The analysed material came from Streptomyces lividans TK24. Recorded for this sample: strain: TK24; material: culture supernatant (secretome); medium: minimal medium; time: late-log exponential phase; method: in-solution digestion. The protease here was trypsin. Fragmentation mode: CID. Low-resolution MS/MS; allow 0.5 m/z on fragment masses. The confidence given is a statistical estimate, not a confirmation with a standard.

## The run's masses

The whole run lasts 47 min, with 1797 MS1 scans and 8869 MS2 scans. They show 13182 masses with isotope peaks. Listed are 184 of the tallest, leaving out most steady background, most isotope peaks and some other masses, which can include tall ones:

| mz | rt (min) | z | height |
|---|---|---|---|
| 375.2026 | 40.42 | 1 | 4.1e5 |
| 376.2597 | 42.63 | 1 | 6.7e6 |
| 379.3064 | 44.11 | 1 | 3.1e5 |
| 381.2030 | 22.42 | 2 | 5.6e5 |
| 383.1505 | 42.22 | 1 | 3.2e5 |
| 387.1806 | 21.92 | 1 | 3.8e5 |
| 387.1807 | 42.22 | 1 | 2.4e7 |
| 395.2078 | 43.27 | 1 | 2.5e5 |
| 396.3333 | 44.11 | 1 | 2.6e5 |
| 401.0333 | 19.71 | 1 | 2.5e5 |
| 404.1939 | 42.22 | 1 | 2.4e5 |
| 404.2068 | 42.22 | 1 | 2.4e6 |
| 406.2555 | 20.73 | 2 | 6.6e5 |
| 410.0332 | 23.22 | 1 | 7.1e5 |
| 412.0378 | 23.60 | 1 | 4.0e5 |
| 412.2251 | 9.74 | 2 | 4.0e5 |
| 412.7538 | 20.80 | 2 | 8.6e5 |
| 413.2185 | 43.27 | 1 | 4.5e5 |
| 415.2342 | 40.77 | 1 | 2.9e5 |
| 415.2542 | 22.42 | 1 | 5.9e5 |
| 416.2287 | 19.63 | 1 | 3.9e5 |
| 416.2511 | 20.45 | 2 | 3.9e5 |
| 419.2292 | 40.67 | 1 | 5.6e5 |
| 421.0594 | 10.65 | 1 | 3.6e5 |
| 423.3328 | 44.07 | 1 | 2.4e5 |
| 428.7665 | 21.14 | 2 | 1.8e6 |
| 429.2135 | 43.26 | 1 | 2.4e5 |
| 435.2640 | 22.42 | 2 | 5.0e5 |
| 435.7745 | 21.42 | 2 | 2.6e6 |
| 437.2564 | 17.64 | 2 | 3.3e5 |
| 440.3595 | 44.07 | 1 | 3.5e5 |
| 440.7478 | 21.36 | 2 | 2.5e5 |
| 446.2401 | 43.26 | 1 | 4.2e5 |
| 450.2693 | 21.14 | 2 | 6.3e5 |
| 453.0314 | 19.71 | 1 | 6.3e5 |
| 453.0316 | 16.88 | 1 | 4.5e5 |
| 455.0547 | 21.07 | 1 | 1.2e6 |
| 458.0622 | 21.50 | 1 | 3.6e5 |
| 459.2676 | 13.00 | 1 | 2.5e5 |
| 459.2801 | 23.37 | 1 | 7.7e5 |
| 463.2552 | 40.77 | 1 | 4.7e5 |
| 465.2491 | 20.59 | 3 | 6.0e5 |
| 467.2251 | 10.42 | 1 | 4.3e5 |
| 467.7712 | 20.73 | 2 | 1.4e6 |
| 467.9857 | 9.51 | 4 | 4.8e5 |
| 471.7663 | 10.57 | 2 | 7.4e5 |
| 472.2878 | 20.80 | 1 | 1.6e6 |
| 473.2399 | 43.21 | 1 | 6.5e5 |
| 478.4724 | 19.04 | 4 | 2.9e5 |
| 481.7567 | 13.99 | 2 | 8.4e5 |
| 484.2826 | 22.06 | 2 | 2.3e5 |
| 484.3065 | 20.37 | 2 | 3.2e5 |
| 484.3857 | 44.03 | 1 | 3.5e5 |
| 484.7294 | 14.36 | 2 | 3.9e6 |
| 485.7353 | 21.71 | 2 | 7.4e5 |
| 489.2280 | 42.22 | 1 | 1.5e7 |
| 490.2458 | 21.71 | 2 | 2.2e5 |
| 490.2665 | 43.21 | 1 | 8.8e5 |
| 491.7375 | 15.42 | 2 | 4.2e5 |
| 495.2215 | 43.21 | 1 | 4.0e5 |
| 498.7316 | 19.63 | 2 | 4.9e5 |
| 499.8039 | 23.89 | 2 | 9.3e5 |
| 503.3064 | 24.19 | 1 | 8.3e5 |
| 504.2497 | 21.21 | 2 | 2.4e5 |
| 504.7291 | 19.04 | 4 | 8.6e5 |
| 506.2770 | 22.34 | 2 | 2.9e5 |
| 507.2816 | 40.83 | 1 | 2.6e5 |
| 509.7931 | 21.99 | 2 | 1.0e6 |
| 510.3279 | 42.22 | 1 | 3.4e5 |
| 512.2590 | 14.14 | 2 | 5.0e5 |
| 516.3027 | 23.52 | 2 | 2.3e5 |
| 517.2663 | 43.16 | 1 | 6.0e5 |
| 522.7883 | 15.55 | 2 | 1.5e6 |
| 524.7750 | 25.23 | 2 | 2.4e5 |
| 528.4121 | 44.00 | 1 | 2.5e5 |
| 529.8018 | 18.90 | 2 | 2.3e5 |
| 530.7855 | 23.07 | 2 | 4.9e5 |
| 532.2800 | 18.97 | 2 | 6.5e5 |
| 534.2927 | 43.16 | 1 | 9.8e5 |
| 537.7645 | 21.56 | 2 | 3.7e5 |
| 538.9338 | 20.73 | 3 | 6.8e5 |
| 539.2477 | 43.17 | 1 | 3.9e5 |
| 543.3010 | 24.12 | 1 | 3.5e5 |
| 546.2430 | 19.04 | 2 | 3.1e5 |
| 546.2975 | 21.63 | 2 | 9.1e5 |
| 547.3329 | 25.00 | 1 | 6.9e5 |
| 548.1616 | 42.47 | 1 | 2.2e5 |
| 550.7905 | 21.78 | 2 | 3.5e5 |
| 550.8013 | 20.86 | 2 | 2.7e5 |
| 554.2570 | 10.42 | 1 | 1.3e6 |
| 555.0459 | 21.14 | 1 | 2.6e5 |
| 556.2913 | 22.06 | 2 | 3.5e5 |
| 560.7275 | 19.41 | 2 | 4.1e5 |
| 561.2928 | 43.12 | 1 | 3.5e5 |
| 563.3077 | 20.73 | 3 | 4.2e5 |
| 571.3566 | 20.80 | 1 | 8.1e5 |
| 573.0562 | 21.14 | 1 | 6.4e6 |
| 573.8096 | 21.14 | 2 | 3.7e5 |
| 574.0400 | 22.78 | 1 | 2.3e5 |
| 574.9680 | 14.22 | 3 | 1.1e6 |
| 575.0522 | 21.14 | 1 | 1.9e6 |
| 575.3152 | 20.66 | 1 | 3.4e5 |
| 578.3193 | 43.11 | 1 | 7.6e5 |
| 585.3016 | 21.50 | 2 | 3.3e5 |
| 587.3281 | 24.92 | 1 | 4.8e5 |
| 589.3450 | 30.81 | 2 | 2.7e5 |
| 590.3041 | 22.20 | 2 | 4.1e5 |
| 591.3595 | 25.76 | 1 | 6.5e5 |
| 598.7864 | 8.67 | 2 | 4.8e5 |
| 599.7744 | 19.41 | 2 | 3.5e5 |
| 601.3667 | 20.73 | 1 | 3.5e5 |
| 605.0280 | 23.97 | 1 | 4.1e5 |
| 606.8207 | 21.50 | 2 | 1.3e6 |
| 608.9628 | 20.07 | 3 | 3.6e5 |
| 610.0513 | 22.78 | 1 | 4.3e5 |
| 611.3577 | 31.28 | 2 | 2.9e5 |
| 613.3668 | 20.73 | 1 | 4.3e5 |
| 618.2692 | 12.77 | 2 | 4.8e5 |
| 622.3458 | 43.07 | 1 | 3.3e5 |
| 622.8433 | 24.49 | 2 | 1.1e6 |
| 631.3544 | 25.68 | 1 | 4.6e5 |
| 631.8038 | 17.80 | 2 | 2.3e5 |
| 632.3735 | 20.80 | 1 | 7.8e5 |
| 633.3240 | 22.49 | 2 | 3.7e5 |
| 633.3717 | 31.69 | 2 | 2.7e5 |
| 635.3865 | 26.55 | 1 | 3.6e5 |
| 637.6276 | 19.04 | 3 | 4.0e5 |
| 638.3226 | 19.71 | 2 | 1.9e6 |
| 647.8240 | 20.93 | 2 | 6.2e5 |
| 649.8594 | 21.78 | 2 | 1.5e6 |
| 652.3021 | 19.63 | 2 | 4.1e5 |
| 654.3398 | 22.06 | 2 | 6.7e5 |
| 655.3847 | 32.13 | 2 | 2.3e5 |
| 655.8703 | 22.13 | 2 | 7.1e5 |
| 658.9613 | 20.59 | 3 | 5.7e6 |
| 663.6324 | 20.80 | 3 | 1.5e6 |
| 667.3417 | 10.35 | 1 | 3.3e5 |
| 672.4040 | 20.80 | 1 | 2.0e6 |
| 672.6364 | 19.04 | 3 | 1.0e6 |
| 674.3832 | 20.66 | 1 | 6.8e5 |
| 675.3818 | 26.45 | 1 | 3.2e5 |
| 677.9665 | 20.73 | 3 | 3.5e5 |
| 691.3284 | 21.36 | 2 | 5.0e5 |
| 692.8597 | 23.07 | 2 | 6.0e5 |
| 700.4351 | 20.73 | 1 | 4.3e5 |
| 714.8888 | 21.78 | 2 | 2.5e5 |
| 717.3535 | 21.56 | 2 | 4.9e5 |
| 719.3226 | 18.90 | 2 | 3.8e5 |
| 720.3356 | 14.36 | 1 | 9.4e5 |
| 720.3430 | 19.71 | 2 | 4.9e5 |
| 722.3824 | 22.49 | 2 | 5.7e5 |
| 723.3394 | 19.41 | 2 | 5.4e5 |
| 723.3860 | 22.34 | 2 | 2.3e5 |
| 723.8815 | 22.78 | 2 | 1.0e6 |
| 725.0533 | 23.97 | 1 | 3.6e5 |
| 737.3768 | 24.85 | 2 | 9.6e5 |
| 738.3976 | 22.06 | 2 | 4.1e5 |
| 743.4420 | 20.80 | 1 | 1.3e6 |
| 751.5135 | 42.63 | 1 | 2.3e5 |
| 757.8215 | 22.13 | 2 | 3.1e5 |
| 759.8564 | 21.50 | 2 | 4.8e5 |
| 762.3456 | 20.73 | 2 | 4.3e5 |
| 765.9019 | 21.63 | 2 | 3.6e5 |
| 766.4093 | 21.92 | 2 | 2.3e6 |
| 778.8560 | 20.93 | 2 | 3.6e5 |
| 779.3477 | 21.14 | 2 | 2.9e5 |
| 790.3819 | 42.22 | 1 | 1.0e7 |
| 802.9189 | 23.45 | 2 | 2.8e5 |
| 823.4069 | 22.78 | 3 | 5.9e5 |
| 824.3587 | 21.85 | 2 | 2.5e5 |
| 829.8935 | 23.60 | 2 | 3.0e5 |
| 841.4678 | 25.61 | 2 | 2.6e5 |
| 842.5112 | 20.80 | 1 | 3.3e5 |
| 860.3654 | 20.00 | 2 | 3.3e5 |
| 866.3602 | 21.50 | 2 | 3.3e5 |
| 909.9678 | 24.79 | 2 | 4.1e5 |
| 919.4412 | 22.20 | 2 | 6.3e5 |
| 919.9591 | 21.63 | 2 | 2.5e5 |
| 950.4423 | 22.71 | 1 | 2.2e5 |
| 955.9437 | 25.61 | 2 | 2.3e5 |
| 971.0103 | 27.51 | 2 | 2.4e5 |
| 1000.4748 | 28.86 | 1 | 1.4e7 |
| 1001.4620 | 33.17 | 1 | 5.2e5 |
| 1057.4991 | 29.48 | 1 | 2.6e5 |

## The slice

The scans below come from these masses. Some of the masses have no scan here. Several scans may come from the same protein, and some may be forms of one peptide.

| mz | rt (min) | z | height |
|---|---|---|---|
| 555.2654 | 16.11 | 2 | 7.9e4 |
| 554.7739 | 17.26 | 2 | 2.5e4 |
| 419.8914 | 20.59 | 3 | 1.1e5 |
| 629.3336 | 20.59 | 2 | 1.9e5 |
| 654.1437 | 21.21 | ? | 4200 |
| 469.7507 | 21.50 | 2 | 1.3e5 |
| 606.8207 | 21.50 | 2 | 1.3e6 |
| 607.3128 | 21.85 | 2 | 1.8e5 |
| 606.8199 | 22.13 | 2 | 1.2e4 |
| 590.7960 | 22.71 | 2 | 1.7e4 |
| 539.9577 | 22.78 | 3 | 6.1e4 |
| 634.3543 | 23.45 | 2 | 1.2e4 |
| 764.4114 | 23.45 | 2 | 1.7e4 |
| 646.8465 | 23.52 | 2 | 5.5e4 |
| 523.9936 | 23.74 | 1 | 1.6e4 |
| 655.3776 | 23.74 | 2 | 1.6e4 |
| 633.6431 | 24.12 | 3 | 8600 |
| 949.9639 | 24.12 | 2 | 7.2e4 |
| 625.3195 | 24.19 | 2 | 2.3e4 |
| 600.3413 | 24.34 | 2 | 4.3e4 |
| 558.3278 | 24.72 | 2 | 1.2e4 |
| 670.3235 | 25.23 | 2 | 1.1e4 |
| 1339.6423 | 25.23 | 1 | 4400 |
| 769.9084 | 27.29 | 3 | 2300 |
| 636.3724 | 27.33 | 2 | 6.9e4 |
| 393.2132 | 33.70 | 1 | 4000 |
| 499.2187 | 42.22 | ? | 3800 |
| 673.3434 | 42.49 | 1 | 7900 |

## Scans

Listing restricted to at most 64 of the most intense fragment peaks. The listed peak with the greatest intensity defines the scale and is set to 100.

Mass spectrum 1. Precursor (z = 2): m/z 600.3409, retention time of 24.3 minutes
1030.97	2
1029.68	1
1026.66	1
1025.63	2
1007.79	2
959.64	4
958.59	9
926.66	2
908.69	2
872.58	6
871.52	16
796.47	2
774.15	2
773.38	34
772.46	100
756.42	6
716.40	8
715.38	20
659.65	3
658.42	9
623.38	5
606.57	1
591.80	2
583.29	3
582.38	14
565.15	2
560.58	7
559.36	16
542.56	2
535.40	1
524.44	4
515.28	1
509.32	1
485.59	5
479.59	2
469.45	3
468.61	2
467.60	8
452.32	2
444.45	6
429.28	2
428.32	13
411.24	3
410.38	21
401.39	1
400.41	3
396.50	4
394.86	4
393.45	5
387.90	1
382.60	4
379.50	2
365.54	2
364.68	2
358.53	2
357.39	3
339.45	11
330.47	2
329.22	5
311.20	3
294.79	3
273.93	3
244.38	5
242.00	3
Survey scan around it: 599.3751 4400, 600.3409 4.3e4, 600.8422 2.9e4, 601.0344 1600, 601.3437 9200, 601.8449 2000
Ion assignments:
- y4, 444.45
- y5, 559.36
- y6, 658.42
- y7, 715.38
- y8, 772.46
- y9, 871.52
- y10, 958.59
- b4, 329.22
- b5, 428.32
- b9, 756.42
- b11, 926.66
- b12, 1025.63
- b4-H2O, 311.20
- b5-H2O, 410.38
- b7-H2O, 524.44
- b8-H2O, 623.38
- a5, 400.41
- b5 iso1, 429.28
- y7 iso1, 716.40
- y8 iso1, 773.38
- y9 iso1, 872.58
- y10 iso1, 959.64
- b12 iso1, 1026.66
Ranking:
- GLASVGGVDGLVR, 99%
Protein: Binding-protein-dependent transport lipoprotein (SLIV_26360, A0ABN4E0B1)

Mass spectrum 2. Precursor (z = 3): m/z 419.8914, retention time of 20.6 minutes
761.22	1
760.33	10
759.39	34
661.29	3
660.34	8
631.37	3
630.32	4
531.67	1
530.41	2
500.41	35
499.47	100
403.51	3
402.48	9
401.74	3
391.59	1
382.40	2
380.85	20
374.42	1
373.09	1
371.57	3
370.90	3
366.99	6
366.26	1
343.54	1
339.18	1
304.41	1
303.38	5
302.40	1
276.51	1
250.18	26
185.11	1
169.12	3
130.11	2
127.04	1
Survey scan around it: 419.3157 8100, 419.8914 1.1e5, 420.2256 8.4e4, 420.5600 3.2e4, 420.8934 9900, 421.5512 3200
Ion assignments:
- y2, 303.38
- y3, 402.48
- y4, 499.47
- y4++, 250.18
- b5, 660.34
- b6, 759.39
- b6-H2O++, 371.57
- y3 iso1, 403.51
- y4 iso1, 500.41
- b5 iso1, 661.29
- b6 iso1, 760.33
Ranking:
- TKDEWVPVQR, 90%
Protein: Hydrolase (SLIV_07590, A0ABN4DRY3)

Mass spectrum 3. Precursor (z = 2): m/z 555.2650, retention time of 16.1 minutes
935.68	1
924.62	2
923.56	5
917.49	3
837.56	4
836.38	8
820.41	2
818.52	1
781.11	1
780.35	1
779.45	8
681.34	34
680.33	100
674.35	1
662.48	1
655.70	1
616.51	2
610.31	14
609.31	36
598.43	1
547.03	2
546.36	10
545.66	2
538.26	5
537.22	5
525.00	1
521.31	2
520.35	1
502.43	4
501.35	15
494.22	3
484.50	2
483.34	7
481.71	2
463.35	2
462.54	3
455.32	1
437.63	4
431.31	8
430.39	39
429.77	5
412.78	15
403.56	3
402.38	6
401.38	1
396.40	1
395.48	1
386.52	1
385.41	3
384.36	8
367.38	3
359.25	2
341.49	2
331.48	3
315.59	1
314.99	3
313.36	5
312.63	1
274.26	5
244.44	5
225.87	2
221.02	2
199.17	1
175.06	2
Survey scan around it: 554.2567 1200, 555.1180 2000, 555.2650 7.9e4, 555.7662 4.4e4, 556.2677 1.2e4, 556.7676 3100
Ion assignments:
- y4, 494.22
- y5, 609.31
- y6, 680.33
- y7, 779.45
- y9, 923.56
- b5, 430.39
- b6, 501.35
- b4-H2O, 313.36
- b6-H2O, 483.34
- b10-H2O, 917.49
- prec-H2O++, 546.36
- b5 iso1, 431.31
- b6-H2O iso1, 484.50
- b6 iso1, 502.43
- y5 iso1, 610.31
- y6 iso1, 681.34
- y7 iso1, 780.35
- y9 iso1, 924.62
Ranking:
- ADSGVAN[+0.9840]GYVR, 99%
Protein: Hydrolase (SLIV_07590, A0ABN4DRY3)

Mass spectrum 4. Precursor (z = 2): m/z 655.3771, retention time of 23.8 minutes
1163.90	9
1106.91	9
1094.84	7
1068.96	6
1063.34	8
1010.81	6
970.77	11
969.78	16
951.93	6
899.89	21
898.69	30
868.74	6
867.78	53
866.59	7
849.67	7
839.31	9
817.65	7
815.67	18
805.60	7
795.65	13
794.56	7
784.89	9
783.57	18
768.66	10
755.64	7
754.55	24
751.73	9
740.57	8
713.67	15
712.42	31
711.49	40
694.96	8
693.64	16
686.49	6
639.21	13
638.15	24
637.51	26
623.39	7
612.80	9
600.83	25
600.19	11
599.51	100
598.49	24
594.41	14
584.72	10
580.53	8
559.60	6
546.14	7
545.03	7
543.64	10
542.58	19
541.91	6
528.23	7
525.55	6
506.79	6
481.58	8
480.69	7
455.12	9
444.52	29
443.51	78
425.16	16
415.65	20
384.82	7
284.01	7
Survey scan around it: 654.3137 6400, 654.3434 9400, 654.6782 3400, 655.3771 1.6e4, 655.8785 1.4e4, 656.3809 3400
Ion assignments:
- y5, 443.51
- y6, 542.58
- y7, 599.51
- y9, 783.57
- y10, 898.69
- y11, 969.78
- y12, 1068.96
- b7, 598.49
- b8, 711.49
- b9, 768.66
- b10, 867.78
- b13, 1106.91
- b14, 1163.90
- y6-NH3, 525.55
- b7-H2O, 580.53
- b8-H2O, 693.64
- b10-H2O, 849.67
- a9, 740.57
- y5 iso1, 444.52
- b10 iso1, 868.74
- y11 iso1, 970.77
Ranking:
- IGAVADALGVPAAGK, 99%
Protein: Binding-protein-dependent transport lipoprotein (SLIV_26360, A0ABN4E0B1)

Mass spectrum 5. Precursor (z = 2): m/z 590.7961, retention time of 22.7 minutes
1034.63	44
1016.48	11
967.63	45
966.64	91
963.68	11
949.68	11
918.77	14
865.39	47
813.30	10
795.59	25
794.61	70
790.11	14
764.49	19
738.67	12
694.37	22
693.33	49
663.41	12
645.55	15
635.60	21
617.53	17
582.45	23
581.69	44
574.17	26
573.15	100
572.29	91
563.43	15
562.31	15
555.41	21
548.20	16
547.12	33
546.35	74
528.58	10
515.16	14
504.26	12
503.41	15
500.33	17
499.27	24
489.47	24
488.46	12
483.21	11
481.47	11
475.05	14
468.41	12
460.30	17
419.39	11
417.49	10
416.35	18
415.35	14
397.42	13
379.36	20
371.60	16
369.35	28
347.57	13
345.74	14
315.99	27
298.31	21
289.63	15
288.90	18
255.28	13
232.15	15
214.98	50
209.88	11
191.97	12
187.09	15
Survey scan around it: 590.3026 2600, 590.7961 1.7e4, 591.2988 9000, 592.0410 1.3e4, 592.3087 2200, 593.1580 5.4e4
Ion assignments:
- y5, 546.35
- y6, 693.33
- y6++, 347.57
- y7, 794.61
- y8, 865.39
- y9, 966.64
- b2, 214.98
- b5, 488.46
- b7, 764.49
- b9, 963.68
- b10, 1034.63
- b3-H2O, 298.31
- b4-H2O, 369.35
- b10-H2O, 1016.48
- a2, 187.09
- prec-H2O++, 581.69
- y6 iso1, 694.37
- y7 iso1, 795.59
- y9 iso1, 967.63
Ranking:
- DVTATFEQAAK, 99%
Protein: Binding-protein-dependent transport lipoprotein (SLIV_26360, A0ABN4E0B1)

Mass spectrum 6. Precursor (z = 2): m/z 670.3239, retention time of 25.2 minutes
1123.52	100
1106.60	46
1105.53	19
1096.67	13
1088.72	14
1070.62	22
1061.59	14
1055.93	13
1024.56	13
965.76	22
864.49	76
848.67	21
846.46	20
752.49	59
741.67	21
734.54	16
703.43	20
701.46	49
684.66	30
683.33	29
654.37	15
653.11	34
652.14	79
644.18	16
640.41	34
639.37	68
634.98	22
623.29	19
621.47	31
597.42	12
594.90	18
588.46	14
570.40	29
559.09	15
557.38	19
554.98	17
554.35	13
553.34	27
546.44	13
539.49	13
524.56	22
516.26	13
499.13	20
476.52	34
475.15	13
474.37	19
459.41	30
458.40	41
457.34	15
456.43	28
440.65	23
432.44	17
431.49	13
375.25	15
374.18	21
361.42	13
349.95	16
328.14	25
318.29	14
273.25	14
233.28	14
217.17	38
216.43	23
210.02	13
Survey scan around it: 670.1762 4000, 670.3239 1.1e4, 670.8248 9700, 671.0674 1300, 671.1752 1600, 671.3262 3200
Ion assignments:
- y2, 217.17
- y3, 318.29
- y4, 375.25
- y6, 639.37
- y7, 752.49
- b5, 474.37
- b6, 588.46
- b7, 701.46
- b8, 864.49
- b11, 1123.52
- b6-H2O, 570.40
- b7-H2O, 683.33
- b8-H2O, 846.46
- b11-H2O, 1105.53
- b11-NH3, 1106.60
- y6 iso1, 640.41
Ranking:
- SDGTLNLYTGTPT, 99%
Protein: Hydrolase (SLIV_07590, A0ABN4DRY3)

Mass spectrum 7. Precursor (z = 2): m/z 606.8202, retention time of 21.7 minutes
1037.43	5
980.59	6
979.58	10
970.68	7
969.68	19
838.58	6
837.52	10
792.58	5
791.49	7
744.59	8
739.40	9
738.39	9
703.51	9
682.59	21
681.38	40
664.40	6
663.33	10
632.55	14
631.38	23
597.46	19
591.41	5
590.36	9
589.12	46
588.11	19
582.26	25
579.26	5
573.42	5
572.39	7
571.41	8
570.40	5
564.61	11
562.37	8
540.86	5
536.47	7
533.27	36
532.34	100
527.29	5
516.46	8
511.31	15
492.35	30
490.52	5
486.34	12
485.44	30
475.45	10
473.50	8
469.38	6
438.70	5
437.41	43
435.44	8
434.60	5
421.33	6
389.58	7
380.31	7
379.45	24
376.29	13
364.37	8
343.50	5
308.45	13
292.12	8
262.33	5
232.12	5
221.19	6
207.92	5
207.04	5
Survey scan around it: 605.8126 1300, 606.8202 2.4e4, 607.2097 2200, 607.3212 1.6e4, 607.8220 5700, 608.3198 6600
Ion assignments:
- y2, 262.33
- y3, 376.29
- y4, 475.45
- y5, 532.34
- y6, 631.38
- y7, 744.59
- y9, 969.68
- y9++, 485.44
- b5, 469.38
- b6, 582.26
- b7, 681.38
- b8, 738.39
- b9, 837.52
- b7-H2O, 663.33
- y5 iso1, 533.27
- b9 iso1, 838.58
- y9 iso1, 970.68
Ranking:
- DGAPQLVGVNSR, 99%
Protein: Hydrolase (SLIV_07590, A0ABN4DRY3)

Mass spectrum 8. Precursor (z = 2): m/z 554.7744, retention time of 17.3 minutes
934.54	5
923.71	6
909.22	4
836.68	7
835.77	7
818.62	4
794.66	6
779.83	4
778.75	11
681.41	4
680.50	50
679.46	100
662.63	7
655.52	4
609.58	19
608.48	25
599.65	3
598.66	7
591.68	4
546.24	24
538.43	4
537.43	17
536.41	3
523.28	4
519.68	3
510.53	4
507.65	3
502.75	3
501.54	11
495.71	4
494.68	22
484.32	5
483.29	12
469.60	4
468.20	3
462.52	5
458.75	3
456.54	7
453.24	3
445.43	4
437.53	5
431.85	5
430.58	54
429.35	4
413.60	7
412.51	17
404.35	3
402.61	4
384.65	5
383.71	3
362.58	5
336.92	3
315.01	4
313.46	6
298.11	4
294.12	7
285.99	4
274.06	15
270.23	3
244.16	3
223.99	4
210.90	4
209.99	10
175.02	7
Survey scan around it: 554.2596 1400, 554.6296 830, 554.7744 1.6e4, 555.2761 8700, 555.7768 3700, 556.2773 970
Compared with scan 3, this peptide measures about 0.98 Da lighter. Recurring here: scan 3's b5, b6 and y4.
Ion assignments:
- y3, 437.53
- y4, 494.68
- y5, 608.48
- y6, 679.46
- y7, 778.75
- b5, 430.58
- b6, 501.54
- y6-NH3, 662.63
- b4-H2O, 313.46
- b5-H2O, 412.51
- b8-NH3, 655.52
- prec-H2O++, 546.24
- y4 iso1, 495.71
- y6 iso1, 680.50
- y7 iso1, 779.83
Ranking:
- ADSGVANGYVR, 99%
Protein: Hydrolase (SLIV_07590, A0ABN4DRY3)

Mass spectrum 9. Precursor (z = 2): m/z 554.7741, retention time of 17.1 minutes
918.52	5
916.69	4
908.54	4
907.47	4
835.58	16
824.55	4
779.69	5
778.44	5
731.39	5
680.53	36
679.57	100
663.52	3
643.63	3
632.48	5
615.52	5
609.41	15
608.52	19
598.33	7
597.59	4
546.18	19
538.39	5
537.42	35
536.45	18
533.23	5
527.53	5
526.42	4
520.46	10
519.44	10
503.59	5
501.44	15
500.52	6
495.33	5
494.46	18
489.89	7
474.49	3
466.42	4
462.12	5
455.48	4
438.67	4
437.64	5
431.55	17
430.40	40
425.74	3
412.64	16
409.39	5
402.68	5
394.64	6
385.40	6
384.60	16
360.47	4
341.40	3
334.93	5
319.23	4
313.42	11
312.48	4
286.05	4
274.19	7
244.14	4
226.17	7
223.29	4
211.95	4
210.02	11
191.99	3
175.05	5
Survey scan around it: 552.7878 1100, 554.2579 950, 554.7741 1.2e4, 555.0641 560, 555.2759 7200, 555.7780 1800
The same precursor as scan 8 and at about the same time. The peaks in common include that scan's b5, b6, y4, y5 and y6.
Ion assignments:
- y4, 494.46
- y5, 608.52
- y6, 679.57
- y10++, 519.44
- b3, 274.19
- b5, 430.40
- b6, 501.44
- b7, 615.52
- b4-H2O, 313.42
- b7-NH3, 598.33
- b10-H2O, 916.69
- y8 or b9, 835.58
- prec-H2O++, 546.18
- y4 iso1, 495.33
- y6 iso1, 680.53
Ranking:
- ADSGVANGYVR, 99%
Protein: Hydrolase (SLIV_07590, A0ABN4DRY3)

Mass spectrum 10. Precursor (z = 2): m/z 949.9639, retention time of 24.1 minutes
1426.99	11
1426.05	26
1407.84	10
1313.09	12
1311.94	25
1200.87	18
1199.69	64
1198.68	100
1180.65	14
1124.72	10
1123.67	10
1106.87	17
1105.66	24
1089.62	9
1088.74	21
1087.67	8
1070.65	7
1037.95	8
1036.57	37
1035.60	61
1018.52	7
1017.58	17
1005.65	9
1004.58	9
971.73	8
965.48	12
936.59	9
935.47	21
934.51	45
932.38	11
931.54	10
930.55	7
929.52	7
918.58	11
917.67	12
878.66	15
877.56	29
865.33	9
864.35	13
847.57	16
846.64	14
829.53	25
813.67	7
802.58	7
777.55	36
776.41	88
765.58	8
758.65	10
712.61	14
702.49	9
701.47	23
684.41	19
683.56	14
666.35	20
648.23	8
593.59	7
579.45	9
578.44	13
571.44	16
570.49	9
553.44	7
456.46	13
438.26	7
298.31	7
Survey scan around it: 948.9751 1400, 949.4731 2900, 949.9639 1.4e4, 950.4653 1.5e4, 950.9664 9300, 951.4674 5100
Against scan 6, the neutral mass is about 559.28 Da heavier. The peaks in common include that scan's b7 and b11. Moved by the same mass: that scan's y2 to 776.41 (y7 here), y3 to 877.56 (y8 here), y4 to 934.51 (y9 here), y6 to 1198.68 (y11 here).
Ion assignments:
- y5, 578.44
- y7, 776.41
- y8, 877.56
- y9, 934.51
- y10, 1035.60
- y11, 1198.68
- b7, 701.47
- b9, 965.48
- b11, 1123.67
- y10-H2O, 1017.58
- y11-H2O, 1180.65
- y13-H2O, 1407.84
- b6-H2O, 570.49
- b6-NH3, 571.44
- b7-H2O, 683.56
- b7-NH3, 684.41
- b8-H2O, 846.64
- b8-NH3, 847.57
- b10-H2O, 1004.58
- b11-H2O, 1105.66
- b7 iso1, 702.49
- y7 iso1, 777.55
- y8 iso1, 878.66
- y9 iso1, 935.47
- y10 iso1, 1036.57
- y11 iso1, 1199.69
Ranking:
- SDGTLNLYTGTPTGM[+15.9949]LNK, 90%
Protein: Hydrolase (SLIV_07590, A0ABN4DRY3)

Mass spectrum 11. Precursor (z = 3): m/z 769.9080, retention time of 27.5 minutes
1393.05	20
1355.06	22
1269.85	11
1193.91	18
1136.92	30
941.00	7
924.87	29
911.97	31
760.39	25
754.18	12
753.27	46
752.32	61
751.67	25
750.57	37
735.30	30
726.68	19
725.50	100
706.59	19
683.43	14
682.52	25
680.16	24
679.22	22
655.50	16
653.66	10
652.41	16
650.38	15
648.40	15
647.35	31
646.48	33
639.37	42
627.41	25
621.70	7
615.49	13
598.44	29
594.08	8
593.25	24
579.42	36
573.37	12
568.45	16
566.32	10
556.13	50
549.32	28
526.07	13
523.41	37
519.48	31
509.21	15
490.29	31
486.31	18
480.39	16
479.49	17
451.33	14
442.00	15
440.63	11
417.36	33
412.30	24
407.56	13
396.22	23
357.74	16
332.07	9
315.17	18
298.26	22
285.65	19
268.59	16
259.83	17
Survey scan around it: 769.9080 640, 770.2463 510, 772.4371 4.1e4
Ion assignments: -
Ranking: unknown

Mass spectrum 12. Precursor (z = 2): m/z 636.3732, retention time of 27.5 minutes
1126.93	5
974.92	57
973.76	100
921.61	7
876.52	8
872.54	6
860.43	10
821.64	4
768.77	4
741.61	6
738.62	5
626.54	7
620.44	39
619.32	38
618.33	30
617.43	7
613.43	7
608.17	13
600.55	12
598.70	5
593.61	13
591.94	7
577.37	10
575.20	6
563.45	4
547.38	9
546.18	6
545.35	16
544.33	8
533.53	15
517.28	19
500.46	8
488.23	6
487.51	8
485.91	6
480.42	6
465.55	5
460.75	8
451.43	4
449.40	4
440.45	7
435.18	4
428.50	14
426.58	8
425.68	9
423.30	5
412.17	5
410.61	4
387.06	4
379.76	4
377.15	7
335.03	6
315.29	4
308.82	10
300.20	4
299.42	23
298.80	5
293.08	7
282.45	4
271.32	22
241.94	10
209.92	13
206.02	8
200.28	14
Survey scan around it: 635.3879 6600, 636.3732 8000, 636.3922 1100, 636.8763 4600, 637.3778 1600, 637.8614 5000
Ion assignments:
- y5, 517.28
- y8, 876.52
- y9, 973.76
- y9++, 487.51
- b3, 200.28
- b4, 299.42
- y5-NH3, 500.46
- a4 or y3-H2O, 271.32
- y9 iso1, 974.92
Ranking:
- AAGVPVLFVEAAK, 90%
Protein: Binding-protein-dependent transport lipoprotein (SLIV_26360, A0ABN4E0B1)

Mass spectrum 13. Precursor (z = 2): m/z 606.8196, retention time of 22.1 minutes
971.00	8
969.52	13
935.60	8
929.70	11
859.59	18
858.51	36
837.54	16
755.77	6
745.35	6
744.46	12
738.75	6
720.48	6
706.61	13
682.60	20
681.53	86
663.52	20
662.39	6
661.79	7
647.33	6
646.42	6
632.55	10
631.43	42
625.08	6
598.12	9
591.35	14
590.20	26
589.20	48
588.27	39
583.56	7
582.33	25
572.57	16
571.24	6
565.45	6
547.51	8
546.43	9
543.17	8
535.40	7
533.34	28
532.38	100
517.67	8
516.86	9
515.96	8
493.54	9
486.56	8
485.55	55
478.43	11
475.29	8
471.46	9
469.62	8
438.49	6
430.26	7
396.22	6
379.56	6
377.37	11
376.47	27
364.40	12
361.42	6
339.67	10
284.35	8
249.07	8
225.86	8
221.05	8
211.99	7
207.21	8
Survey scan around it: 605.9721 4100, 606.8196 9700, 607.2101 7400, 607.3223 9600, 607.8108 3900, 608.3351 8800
Same precursor as scan 7 and at about the same time. Shared peaks include that scan's b7, b9, y4, y5, y6, y7, y9 and y9++.
Ion assignments:
- y4, 475.29
- y5, 532.38
- y6, 631.43
- y7, 744.46
- y9, 969.52
- y9++, 485.55
- b6, 582.33
- b7, 681.53
- b9, 837.54
- b6-NH3, 565.45
- b7-H2O, 663.52
- b8-H2O, 720.48
- prec-H2O++, 598.12
- y5 iso1, 533.34
- y6 iso1, 632.55
- b7 iso1, 682.60
- y7 iso1, 745.35
Ranking:
- DGAPQLVGVNSR, 99%
Protein: Hydrolase (SLIV_07590, A0ABN4DRY3)

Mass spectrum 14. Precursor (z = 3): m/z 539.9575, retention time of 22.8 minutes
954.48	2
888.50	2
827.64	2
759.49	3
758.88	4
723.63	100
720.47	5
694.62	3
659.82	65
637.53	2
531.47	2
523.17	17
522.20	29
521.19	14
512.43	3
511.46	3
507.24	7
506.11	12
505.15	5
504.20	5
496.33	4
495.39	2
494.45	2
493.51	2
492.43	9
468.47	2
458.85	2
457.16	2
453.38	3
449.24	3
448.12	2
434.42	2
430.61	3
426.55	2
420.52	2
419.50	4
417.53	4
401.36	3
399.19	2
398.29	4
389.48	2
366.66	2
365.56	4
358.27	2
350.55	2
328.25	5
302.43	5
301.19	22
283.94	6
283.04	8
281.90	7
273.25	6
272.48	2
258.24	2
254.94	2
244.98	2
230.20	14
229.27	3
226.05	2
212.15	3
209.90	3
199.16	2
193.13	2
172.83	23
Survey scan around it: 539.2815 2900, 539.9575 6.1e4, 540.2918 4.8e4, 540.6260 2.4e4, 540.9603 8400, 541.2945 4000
Ion assignments:
- y4, 492.43
- y6, 720.47
- y12++, 659.82
- y14++, 723.63
- b3, 230.20
- b4, 301.19
- b5, 398.29
- b11++, 506.11
- b13++, 637.53
- y3-NH3, 328.25
- b3-H2O, 212.15
- y4 iso1, 493.51
Ranking:
- TAGAPATEAKLDFAVR, 99%
Protein: Hydrolase (SLIV_07590, A0ABN4DRY3)

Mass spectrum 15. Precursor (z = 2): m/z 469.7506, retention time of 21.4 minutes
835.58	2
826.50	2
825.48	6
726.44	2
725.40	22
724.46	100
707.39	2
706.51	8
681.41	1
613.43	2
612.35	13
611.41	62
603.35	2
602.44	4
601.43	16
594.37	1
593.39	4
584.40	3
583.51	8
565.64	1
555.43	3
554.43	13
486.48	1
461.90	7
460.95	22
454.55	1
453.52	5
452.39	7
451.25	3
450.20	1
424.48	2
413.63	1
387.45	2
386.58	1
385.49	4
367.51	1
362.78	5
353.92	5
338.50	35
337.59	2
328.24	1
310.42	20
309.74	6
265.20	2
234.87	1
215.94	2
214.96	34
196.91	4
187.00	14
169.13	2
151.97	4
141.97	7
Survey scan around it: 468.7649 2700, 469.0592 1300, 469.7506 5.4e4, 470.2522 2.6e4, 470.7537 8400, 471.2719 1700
Ion assignments:
- y2, 338.50
- y4, 554.43
- y5, 611.41
- y6, 724.46
- y6++, 362.78
- y7, 825.48
- b2, 214.96
- b4, 385.49
- b6, 601.43
- y5-H2O, 593.39
- y6-H2O, 706.51
- b3-H2O, 310.42
- b6-H2O, 583.51
- prec-H2O++, 460.95
- b4 iso1, 386.58
- y4 iso1, 555.43
- b6-H2O iso1, 584.40
- b6 iso1, 602.44
- y5 iso1, 612.35
- y6 iso1, 725.40
- y7 iso1, 826.50
Ranking:
- LTIGTDYR, 99%
Protein: Hydrolase (SLIV_07590, A0ABN4DRY3)

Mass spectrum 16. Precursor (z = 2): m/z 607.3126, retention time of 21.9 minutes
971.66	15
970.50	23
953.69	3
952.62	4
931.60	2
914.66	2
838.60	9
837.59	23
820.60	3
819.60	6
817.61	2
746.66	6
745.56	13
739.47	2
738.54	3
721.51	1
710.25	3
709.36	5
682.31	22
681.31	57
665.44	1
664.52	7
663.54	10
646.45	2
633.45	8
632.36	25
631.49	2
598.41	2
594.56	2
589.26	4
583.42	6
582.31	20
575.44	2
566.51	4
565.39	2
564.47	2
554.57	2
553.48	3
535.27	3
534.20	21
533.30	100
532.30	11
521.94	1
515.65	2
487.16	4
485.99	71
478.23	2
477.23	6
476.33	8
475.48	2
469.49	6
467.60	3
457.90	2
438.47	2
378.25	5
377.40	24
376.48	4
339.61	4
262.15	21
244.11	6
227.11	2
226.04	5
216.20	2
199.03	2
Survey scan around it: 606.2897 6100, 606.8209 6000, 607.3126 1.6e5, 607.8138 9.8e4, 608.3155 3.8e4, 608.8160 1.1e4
Relative to scan 7, the neutral mass is about 0.98 Da heavier. Recurring here: that scan's b6, b7, b8, b9 and y2.
Ion assignments:
- y2, 262.15
- y3, 377.40
- y4, 476.33
- y5, 533.30
- y6, 632.36
- y7, 745.56
- y9, 970.50
- y9++, 485.99
- b6, 582.31
- b7, 681.31
- b8, 738.54
- b9, 837.59
- b3-H2O, 226.04
- b6-NH3, 565.39
- b7-H2O, 663.54
- b9-H2O, 819.60
- prec-H2O++, 598.41
- y3 iso1, 378.25
- y5 iso1, 534.20
- b6 iso1, 583.42
- y6 iso1, 633.45
- b7 iso1, 682.31
- y7 iso1, 746.66
- b9-H2O iso1, 820.60
- b9 iso1, 838.60
- y9 iso1, 971.66
Ranking:
- DGAPQLVGVN[+0.9840]SR, 98%
Protein: Hydrolase (SLIV_07590, A0ABN4DRY3)

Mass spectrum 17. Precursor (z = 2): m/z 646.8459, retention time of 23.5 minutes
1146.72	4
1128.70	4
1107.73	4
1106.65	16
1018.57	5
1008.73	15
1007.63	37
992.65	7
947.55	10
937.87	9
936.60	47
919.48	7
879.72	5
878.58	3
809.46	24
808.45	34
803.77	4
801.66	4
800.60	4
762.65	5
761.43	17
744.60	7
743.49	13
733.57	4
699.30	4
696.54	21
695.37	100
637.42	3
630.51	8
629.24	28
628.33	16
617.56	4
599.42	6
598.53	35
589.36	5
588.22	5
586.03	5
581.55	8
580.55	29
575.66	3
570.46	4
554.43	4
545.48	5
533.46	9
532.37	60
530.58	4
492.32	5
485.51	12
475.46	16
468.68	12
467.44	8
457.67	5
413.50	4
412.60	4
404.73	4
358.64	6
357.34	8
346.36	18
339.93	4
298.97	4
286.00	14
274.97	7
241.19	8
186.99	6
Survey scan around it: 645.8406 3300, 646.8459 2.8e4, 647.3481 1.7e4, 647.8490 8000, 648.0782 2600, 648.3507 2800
Ion assignments:
- y4, 346.36
- y5, 475.46
- y6, 532.37
- y7, 695.37
- y8, 808.45
- y9, 936.60
- y10, 1007.63
- y11, 1106.65
- b3, 286.00
- b4, 357.34
- b5, 485.51
- b6, 598.53
- b7, 761.43
- b9, 947.55
- b10, 1018.57
- b12, 1146.72
- b5-H2O, 467.44
- b6-H2O, 580.55
- b7-H2O, 743.49
- b8-H2O, 800.60
- b12-H2O, 1128.70
- a6, 570.46
- a7, 733.57
- y6 iso1, 533.46
- b6-H2O iso1, 581.55
- b6 iso1, 599.42
- y7 iso1, 696.54
- y10 iso1, 1008.73
- y11 iso1, 1107.73
Ranking:
- SVVAQLYGEAGAK, 99%
Protein: Binding-protein-dependent transport lipoprotein (SLIV_26360, A0ABN4E0B1)

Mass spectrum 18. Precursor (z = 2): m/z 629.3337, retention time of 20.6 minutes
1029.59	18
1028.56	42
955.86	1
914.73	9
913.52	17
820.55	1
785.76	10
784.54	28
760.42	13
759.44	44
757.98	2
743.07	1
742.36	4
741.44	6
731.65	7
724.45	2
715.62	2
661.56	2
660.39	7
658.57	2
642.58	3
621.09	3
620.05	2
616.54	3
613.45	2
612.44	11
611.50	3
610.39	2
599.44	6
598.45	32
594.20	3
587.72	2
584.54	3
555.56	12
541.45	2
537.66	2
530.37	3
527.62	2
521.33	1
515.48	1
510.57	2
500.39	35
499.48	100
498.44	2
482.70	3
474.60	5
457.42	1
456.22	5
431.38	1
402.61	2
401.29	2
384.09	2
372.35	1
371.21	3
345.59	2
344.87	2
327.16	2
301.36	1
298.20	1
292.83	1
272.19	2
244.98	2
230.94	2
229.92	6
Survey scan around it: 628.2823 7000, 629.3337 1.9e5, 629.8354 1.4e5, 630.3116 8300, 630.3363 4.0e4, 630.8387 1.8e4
Same neutral mass as scan 2, at another charge and at about the same time. Shared peaks include scan 2's b5, b6 and y4.
Ion assignments:
- y4, 499.48
- y5, 598.45
- y6, 784.54
- y7, 913.52
- y8, 1028.56
- b5, 660.39
- b6, 759.44
- b4-H2O, 456.22
- b6-H2O, 741.44
- b4-H2O iso1, 457.42
- y4 iso1, 500.39
- y5 iso1, 599.44
- b5 iso1, 661.56
- b6 iso1, 760.42
- y8 iso1, 1029.59
Ranking:
- TKDEWVPVQR, 99%
Protein: Hydrolase (SLIV_07590, A0ABN4DRY3)

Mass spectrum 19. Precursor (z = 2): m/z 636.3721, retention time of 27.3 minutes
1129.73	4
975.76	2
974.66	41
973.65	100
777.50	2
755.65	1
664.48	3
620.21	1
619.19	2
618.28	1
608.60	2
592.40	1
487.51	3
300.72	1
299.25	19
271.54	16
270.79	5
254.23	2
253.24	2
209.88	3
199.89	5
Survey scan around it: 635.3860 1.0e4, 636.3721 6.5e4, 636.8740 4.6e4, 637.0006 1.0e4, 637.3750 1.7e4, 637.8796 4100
Same precursor as scan 12 and at about the same time. Shared peaks include scan 12's b4, y9 and y9++.
Ion assignments:
- y6, 664.48
- y7, 777.50
- y9, 973.65
- y9++, 487.51
- y11, 1129.73
- b4, 299.25
- b7, 608.60
- y9 iso1, 974.66
Ranking:
- AAGVPVLFVEAAK, 99%
Protein: Binding-protein-dependent transport lipoprotein (SLIV_26360, A0ABN4E0B1)

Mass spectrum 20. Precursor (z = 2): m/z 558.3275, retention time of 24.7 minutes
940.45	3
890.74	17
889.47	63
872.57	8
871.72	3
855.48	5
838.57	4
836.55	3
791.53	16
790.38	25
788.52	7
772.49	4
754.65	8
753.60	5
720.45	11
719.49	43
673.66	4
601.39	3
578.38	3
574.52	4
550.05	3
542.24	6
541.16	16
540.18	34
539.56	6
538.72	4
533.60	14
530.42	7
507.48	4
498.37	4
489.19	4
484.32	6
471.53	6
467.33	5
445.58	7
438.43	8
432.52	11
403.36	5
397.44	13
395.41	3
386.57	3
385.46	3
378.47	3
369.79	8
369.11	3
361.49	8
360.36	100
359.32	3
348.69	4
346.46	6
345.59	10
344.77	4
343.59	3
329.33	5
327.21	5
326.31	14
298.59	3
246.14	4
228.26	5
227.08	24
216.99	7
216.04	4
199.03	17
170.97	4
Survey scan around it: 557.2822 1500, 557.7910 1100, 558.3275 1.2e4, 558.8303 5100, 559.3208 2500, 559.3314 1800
Ion assignments:
- y3, 345.59
- y4, 432.52
- y5, 533.60
- y6, 719.49
- y6++, 360.36
- y7, 790.38
- y8, 889.47
- b3, 326.31
- b4, 397.44
- y7-H2O, 772.49
- b7-H2O, 753.60
- a2, 199.03
- b2 or y2-NH3, 227.08
- y6 iso1, 720.45
- y7 iso1, 791.53
Ranking:
- LLVAWTSTPK, 99%
Protein: non-specific serine/threonine protein kinase (SLIV_14485, A0ABM5R1P6)

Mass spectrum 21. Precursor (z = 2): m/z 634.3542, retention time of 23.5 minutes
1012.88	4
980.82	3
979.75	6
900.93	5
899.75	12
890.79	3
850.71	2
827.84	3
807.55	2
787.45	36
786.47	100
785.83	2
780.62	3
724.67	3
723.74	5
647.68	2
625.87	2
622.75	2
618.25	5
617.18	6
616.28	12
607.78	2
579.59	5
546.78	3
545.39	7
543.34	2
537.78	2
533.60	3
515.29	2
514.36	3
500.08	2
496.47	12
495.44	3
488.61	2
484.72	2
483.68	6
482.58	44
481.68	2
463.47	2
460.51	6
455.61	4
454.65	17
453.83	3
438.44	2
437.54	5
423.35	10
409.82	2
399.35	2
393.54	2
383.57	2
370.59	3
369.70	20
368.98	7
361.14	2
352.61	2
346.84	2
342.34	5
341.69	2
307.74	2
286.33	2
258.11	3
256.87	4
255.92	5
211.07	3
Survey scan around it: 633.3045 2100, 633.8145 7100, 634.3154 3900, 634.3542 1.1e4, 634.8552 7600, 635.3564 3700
Ion assignments:
- y4, 488.61
- y5, 545.39
- y8, 786.47
- y9, 899.75
- y10, 1012.88
- b4, 369.70
- b5, 482.58
- b6, 579.59
- b8, 723.74
- b9, 780.62
- a5, 454.65
- b4 iso1, 370.59
- b5 iso1, 483.68
- y8 iso1, 787.45
- y9 iso1, 900.93
Ranking:
- AALLLPGSGPTDR, 90%
Protein: Secreted protein (SLIV_37195, A0ABM5RDN7)

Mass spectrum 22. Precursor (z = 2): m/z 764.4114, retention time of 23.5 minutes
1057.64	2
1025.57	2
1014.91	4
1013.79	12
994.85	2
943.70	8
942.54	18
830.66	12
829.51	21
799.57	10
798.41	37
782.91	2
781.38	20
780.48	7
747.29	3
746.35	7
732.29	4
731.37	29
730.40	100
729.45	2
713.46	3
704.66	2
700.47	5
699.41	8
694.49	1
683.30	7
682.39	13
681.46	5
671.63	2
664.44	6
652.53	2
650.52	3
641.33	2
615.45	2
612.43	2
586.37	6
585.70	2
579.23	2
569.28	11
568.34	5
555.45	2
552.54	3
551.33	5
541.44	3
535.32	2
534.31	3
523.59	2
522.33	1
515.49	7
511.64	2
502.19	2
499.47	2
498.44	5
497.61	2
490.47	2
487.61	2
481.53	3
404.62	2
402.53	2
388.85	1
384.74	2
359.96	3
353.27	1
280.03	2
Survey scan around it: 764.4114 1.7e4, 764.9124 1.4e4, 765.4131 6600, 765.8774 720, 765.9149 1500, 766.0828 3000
Ion assignments:
- y5, 534.31
- y7, 730.40
- y8, 829.51
- y9, 942.54
- y10, 1013.79
- b6, 586.37
- b7, 699.41
- b8, 798.41
- y7-NH3, 713.46
- b6-H2O, 568.34
- b6-NH3, 569.28
- b7-H2O, 681.46
- b7-NH3, 682.39
- b8-H2O, 780.48
- b8-NH3, 781.38
- y5 iso1, 535.32
- b7-NH3 iso1, 683.30
- b7 iso1, 700.47
- y7 iso1, 731.37
- b8 iso1, 799.57
- y8 iso1, 830.66
- y9 iso1, 943.70
- y10 iso1, 1014.91
Ranking:
- SAENLALVPVSGTNR, 90%
Protein: Secreted protein (SLIV_05450, A0ABN4DMK2)

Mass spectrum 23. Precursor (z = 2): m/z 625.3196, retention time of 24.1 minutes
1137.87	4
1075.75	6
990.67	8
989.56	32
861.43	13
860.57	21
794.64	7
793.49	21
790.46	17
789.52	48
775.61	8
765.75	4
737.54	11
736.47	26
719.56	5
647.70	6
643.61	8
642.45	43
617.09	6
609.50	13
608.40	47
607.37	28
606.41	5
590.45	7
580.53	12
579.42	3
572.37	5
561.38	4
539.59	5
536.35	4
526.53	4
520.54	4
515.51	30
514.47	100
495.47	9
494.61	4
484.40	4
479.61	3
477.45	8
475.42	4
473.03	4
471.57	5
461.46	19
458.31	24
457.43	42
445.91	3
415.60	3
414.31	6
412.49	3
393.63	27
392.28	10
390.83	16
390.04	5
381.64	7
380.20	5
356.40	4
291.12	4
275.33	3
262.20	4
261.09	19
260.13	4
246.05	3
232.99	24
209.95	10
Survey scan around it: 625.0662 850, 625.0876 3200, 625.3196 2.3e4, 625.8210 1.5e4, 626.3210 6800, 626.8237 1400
Ion assignments:
- y4, 457.43
- y5, 514.47
- y6, 642.45
- y7, 789.52
- y8, 860.57
- y9, 989.56
- y9++, 495.47
- b4, 461.46
- b5, 608.40
- b6, 736.47
- b7, 793.49
- b10, 1075.75
- b5-H2O, 590.45
- b6-NH3, 719.56
- b7-H2O, 775.61
- y5 iso1, 515.51
- b5 iso1, 609.50
- y6 iso1, 643.61
- b6 iso1, 737.54
- y7 iso1, 790.46
- b7 iso1, 794.64
- y8 iso1, 861.43
- y9 iso1, 990.67
Ranking:
- LFEAFQGPNAR, 99%
Protein: Secreted protein (SLIV_37195, A0ABM5RDN7)

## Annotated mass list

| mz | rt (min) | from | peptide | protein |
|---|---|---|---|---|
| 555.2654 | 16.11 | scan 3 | ADSGVAN[+0.9840]GYVR | Hydrolase (A0ABN4DRY3) |
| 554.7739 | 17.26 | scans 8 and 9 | ADSGVANGYVR | Hydrolase (A0ABN4DRY3) |
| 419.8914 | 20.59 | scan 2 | TKDEWVPVQR | Hydrolase (A0ABN4DRY3) |
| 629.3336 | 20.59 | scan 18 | TKDEWVPVQR | Hydrolase (A0ABN4DRY3) |
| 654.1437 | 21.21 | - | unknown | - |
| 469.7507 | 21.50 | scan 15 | LTIGTDYR | Hydrolase (A0ABN4DRY3) |
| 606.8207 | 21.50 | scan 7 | DGAPQLVGVNSR | Hydrolase (A0ABN4DRY3) |
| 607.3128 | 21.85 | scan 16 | DGAPQLVGVN[+0.9840]SR | Hydrolase (A0ABN4DRY3) |
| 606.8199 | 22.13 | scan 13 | DGAPQLVGVNSR | Hydrolase (A0ABN4DRY3) |
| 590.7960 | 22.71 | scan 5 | DVTATFEQAAK | Binding-protein-dependent transport lipoprotein (A0ABN4E0B1) |
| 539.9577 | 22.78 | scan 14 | TAGAPATEAKLDFAVR | Hydrolase (A0ABN4DRY3) |
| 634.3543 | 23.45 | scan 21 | AALLLPGSGPTDR | Secreted protein (A0ABM5RDN7) |
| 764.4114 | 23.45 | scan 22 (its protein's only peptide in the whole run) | SAENLALVPVSGTNR | Secreted protein (A0ABN4DMK2) (rests on one peptide) |
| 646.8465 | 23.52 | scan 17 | SVVAQLYGEAGAK | Binding-protein-dependent transport lipoprotein (A0ABN4E0B1) |
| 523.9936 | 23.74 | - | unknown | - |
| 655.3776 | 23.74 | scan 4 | IGAVADALGVPAAGK | Binding-protein-dependent transport lipoprotein (A0ABN4E0B1) |
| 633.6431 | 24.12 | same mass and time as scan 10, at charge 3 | SDGTLNLYTGTPTGM[+15.9949]LNK | Hydrolase (A0ABN4DRY3) |
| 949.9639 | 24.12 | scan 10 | SDGTLNLYTGTPTGM[+15.9949]LNK | Hydrolase (A0ABN4DRY3) |
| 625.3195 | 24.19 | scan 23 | LFEAFQGPNAR | Secreted protein (A0ABM5RDN7) |
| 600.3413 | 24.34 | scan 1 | GLASVGGVDGLVR | Binding-protein-dependent transport lipoprotein (A0ABN4E0B1) |
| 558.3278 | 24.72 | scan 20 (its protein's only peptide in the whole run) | LLVAWTSTPK | non-specific serine/threonine protein kinase (A0ABM5R1P6) (rests on one peptide) |
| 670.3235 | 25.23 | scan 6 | SDGTLNLYTGTPT | Hydrolase (A0ABN4DRY3) |
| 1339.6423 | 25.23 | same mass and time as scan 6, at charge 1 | SDGTLNLYTGTPT | Hydrolase (A0ABN4DRY3) |
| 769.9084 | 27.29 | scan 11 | unknown | - |
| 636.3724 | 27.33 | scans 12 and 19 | AAGVPVLFVEAAK | Binding-protein-dependent transport lipoprotein (A0ABN4E0B1) |
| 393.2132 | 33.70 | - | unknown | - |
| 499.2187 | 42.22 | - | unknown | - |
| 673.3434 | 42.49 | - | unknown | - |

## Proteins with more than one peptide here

- Scans 1, 4, 5, 12, 17 and 19: 5 peptides of Binding-protein-dependent transport lipoprotein (SLIV_26360, A0ABN4E0B1). These scans cover residues 111-121, 161-173, 182-196, 286-298 and 334-346 of its 346 residues.
- Scans 2, 3, 6, 7, 8, 9, 10, 13, 14, 15, 16 and 18: 7 peptides of Hydrolase (SLIV_07590, A0ABN4DRY3). These scans cover residues 32-55, 100-110, 159-168, 207-218 and 330-347 of its 507 residues.
- Scans 21 and 23: 2 peptides of Secreted protein (SLIV_37195, A0ABM5RDN7). These scans cover residues 60-72 and 243-253 of its 342 residues.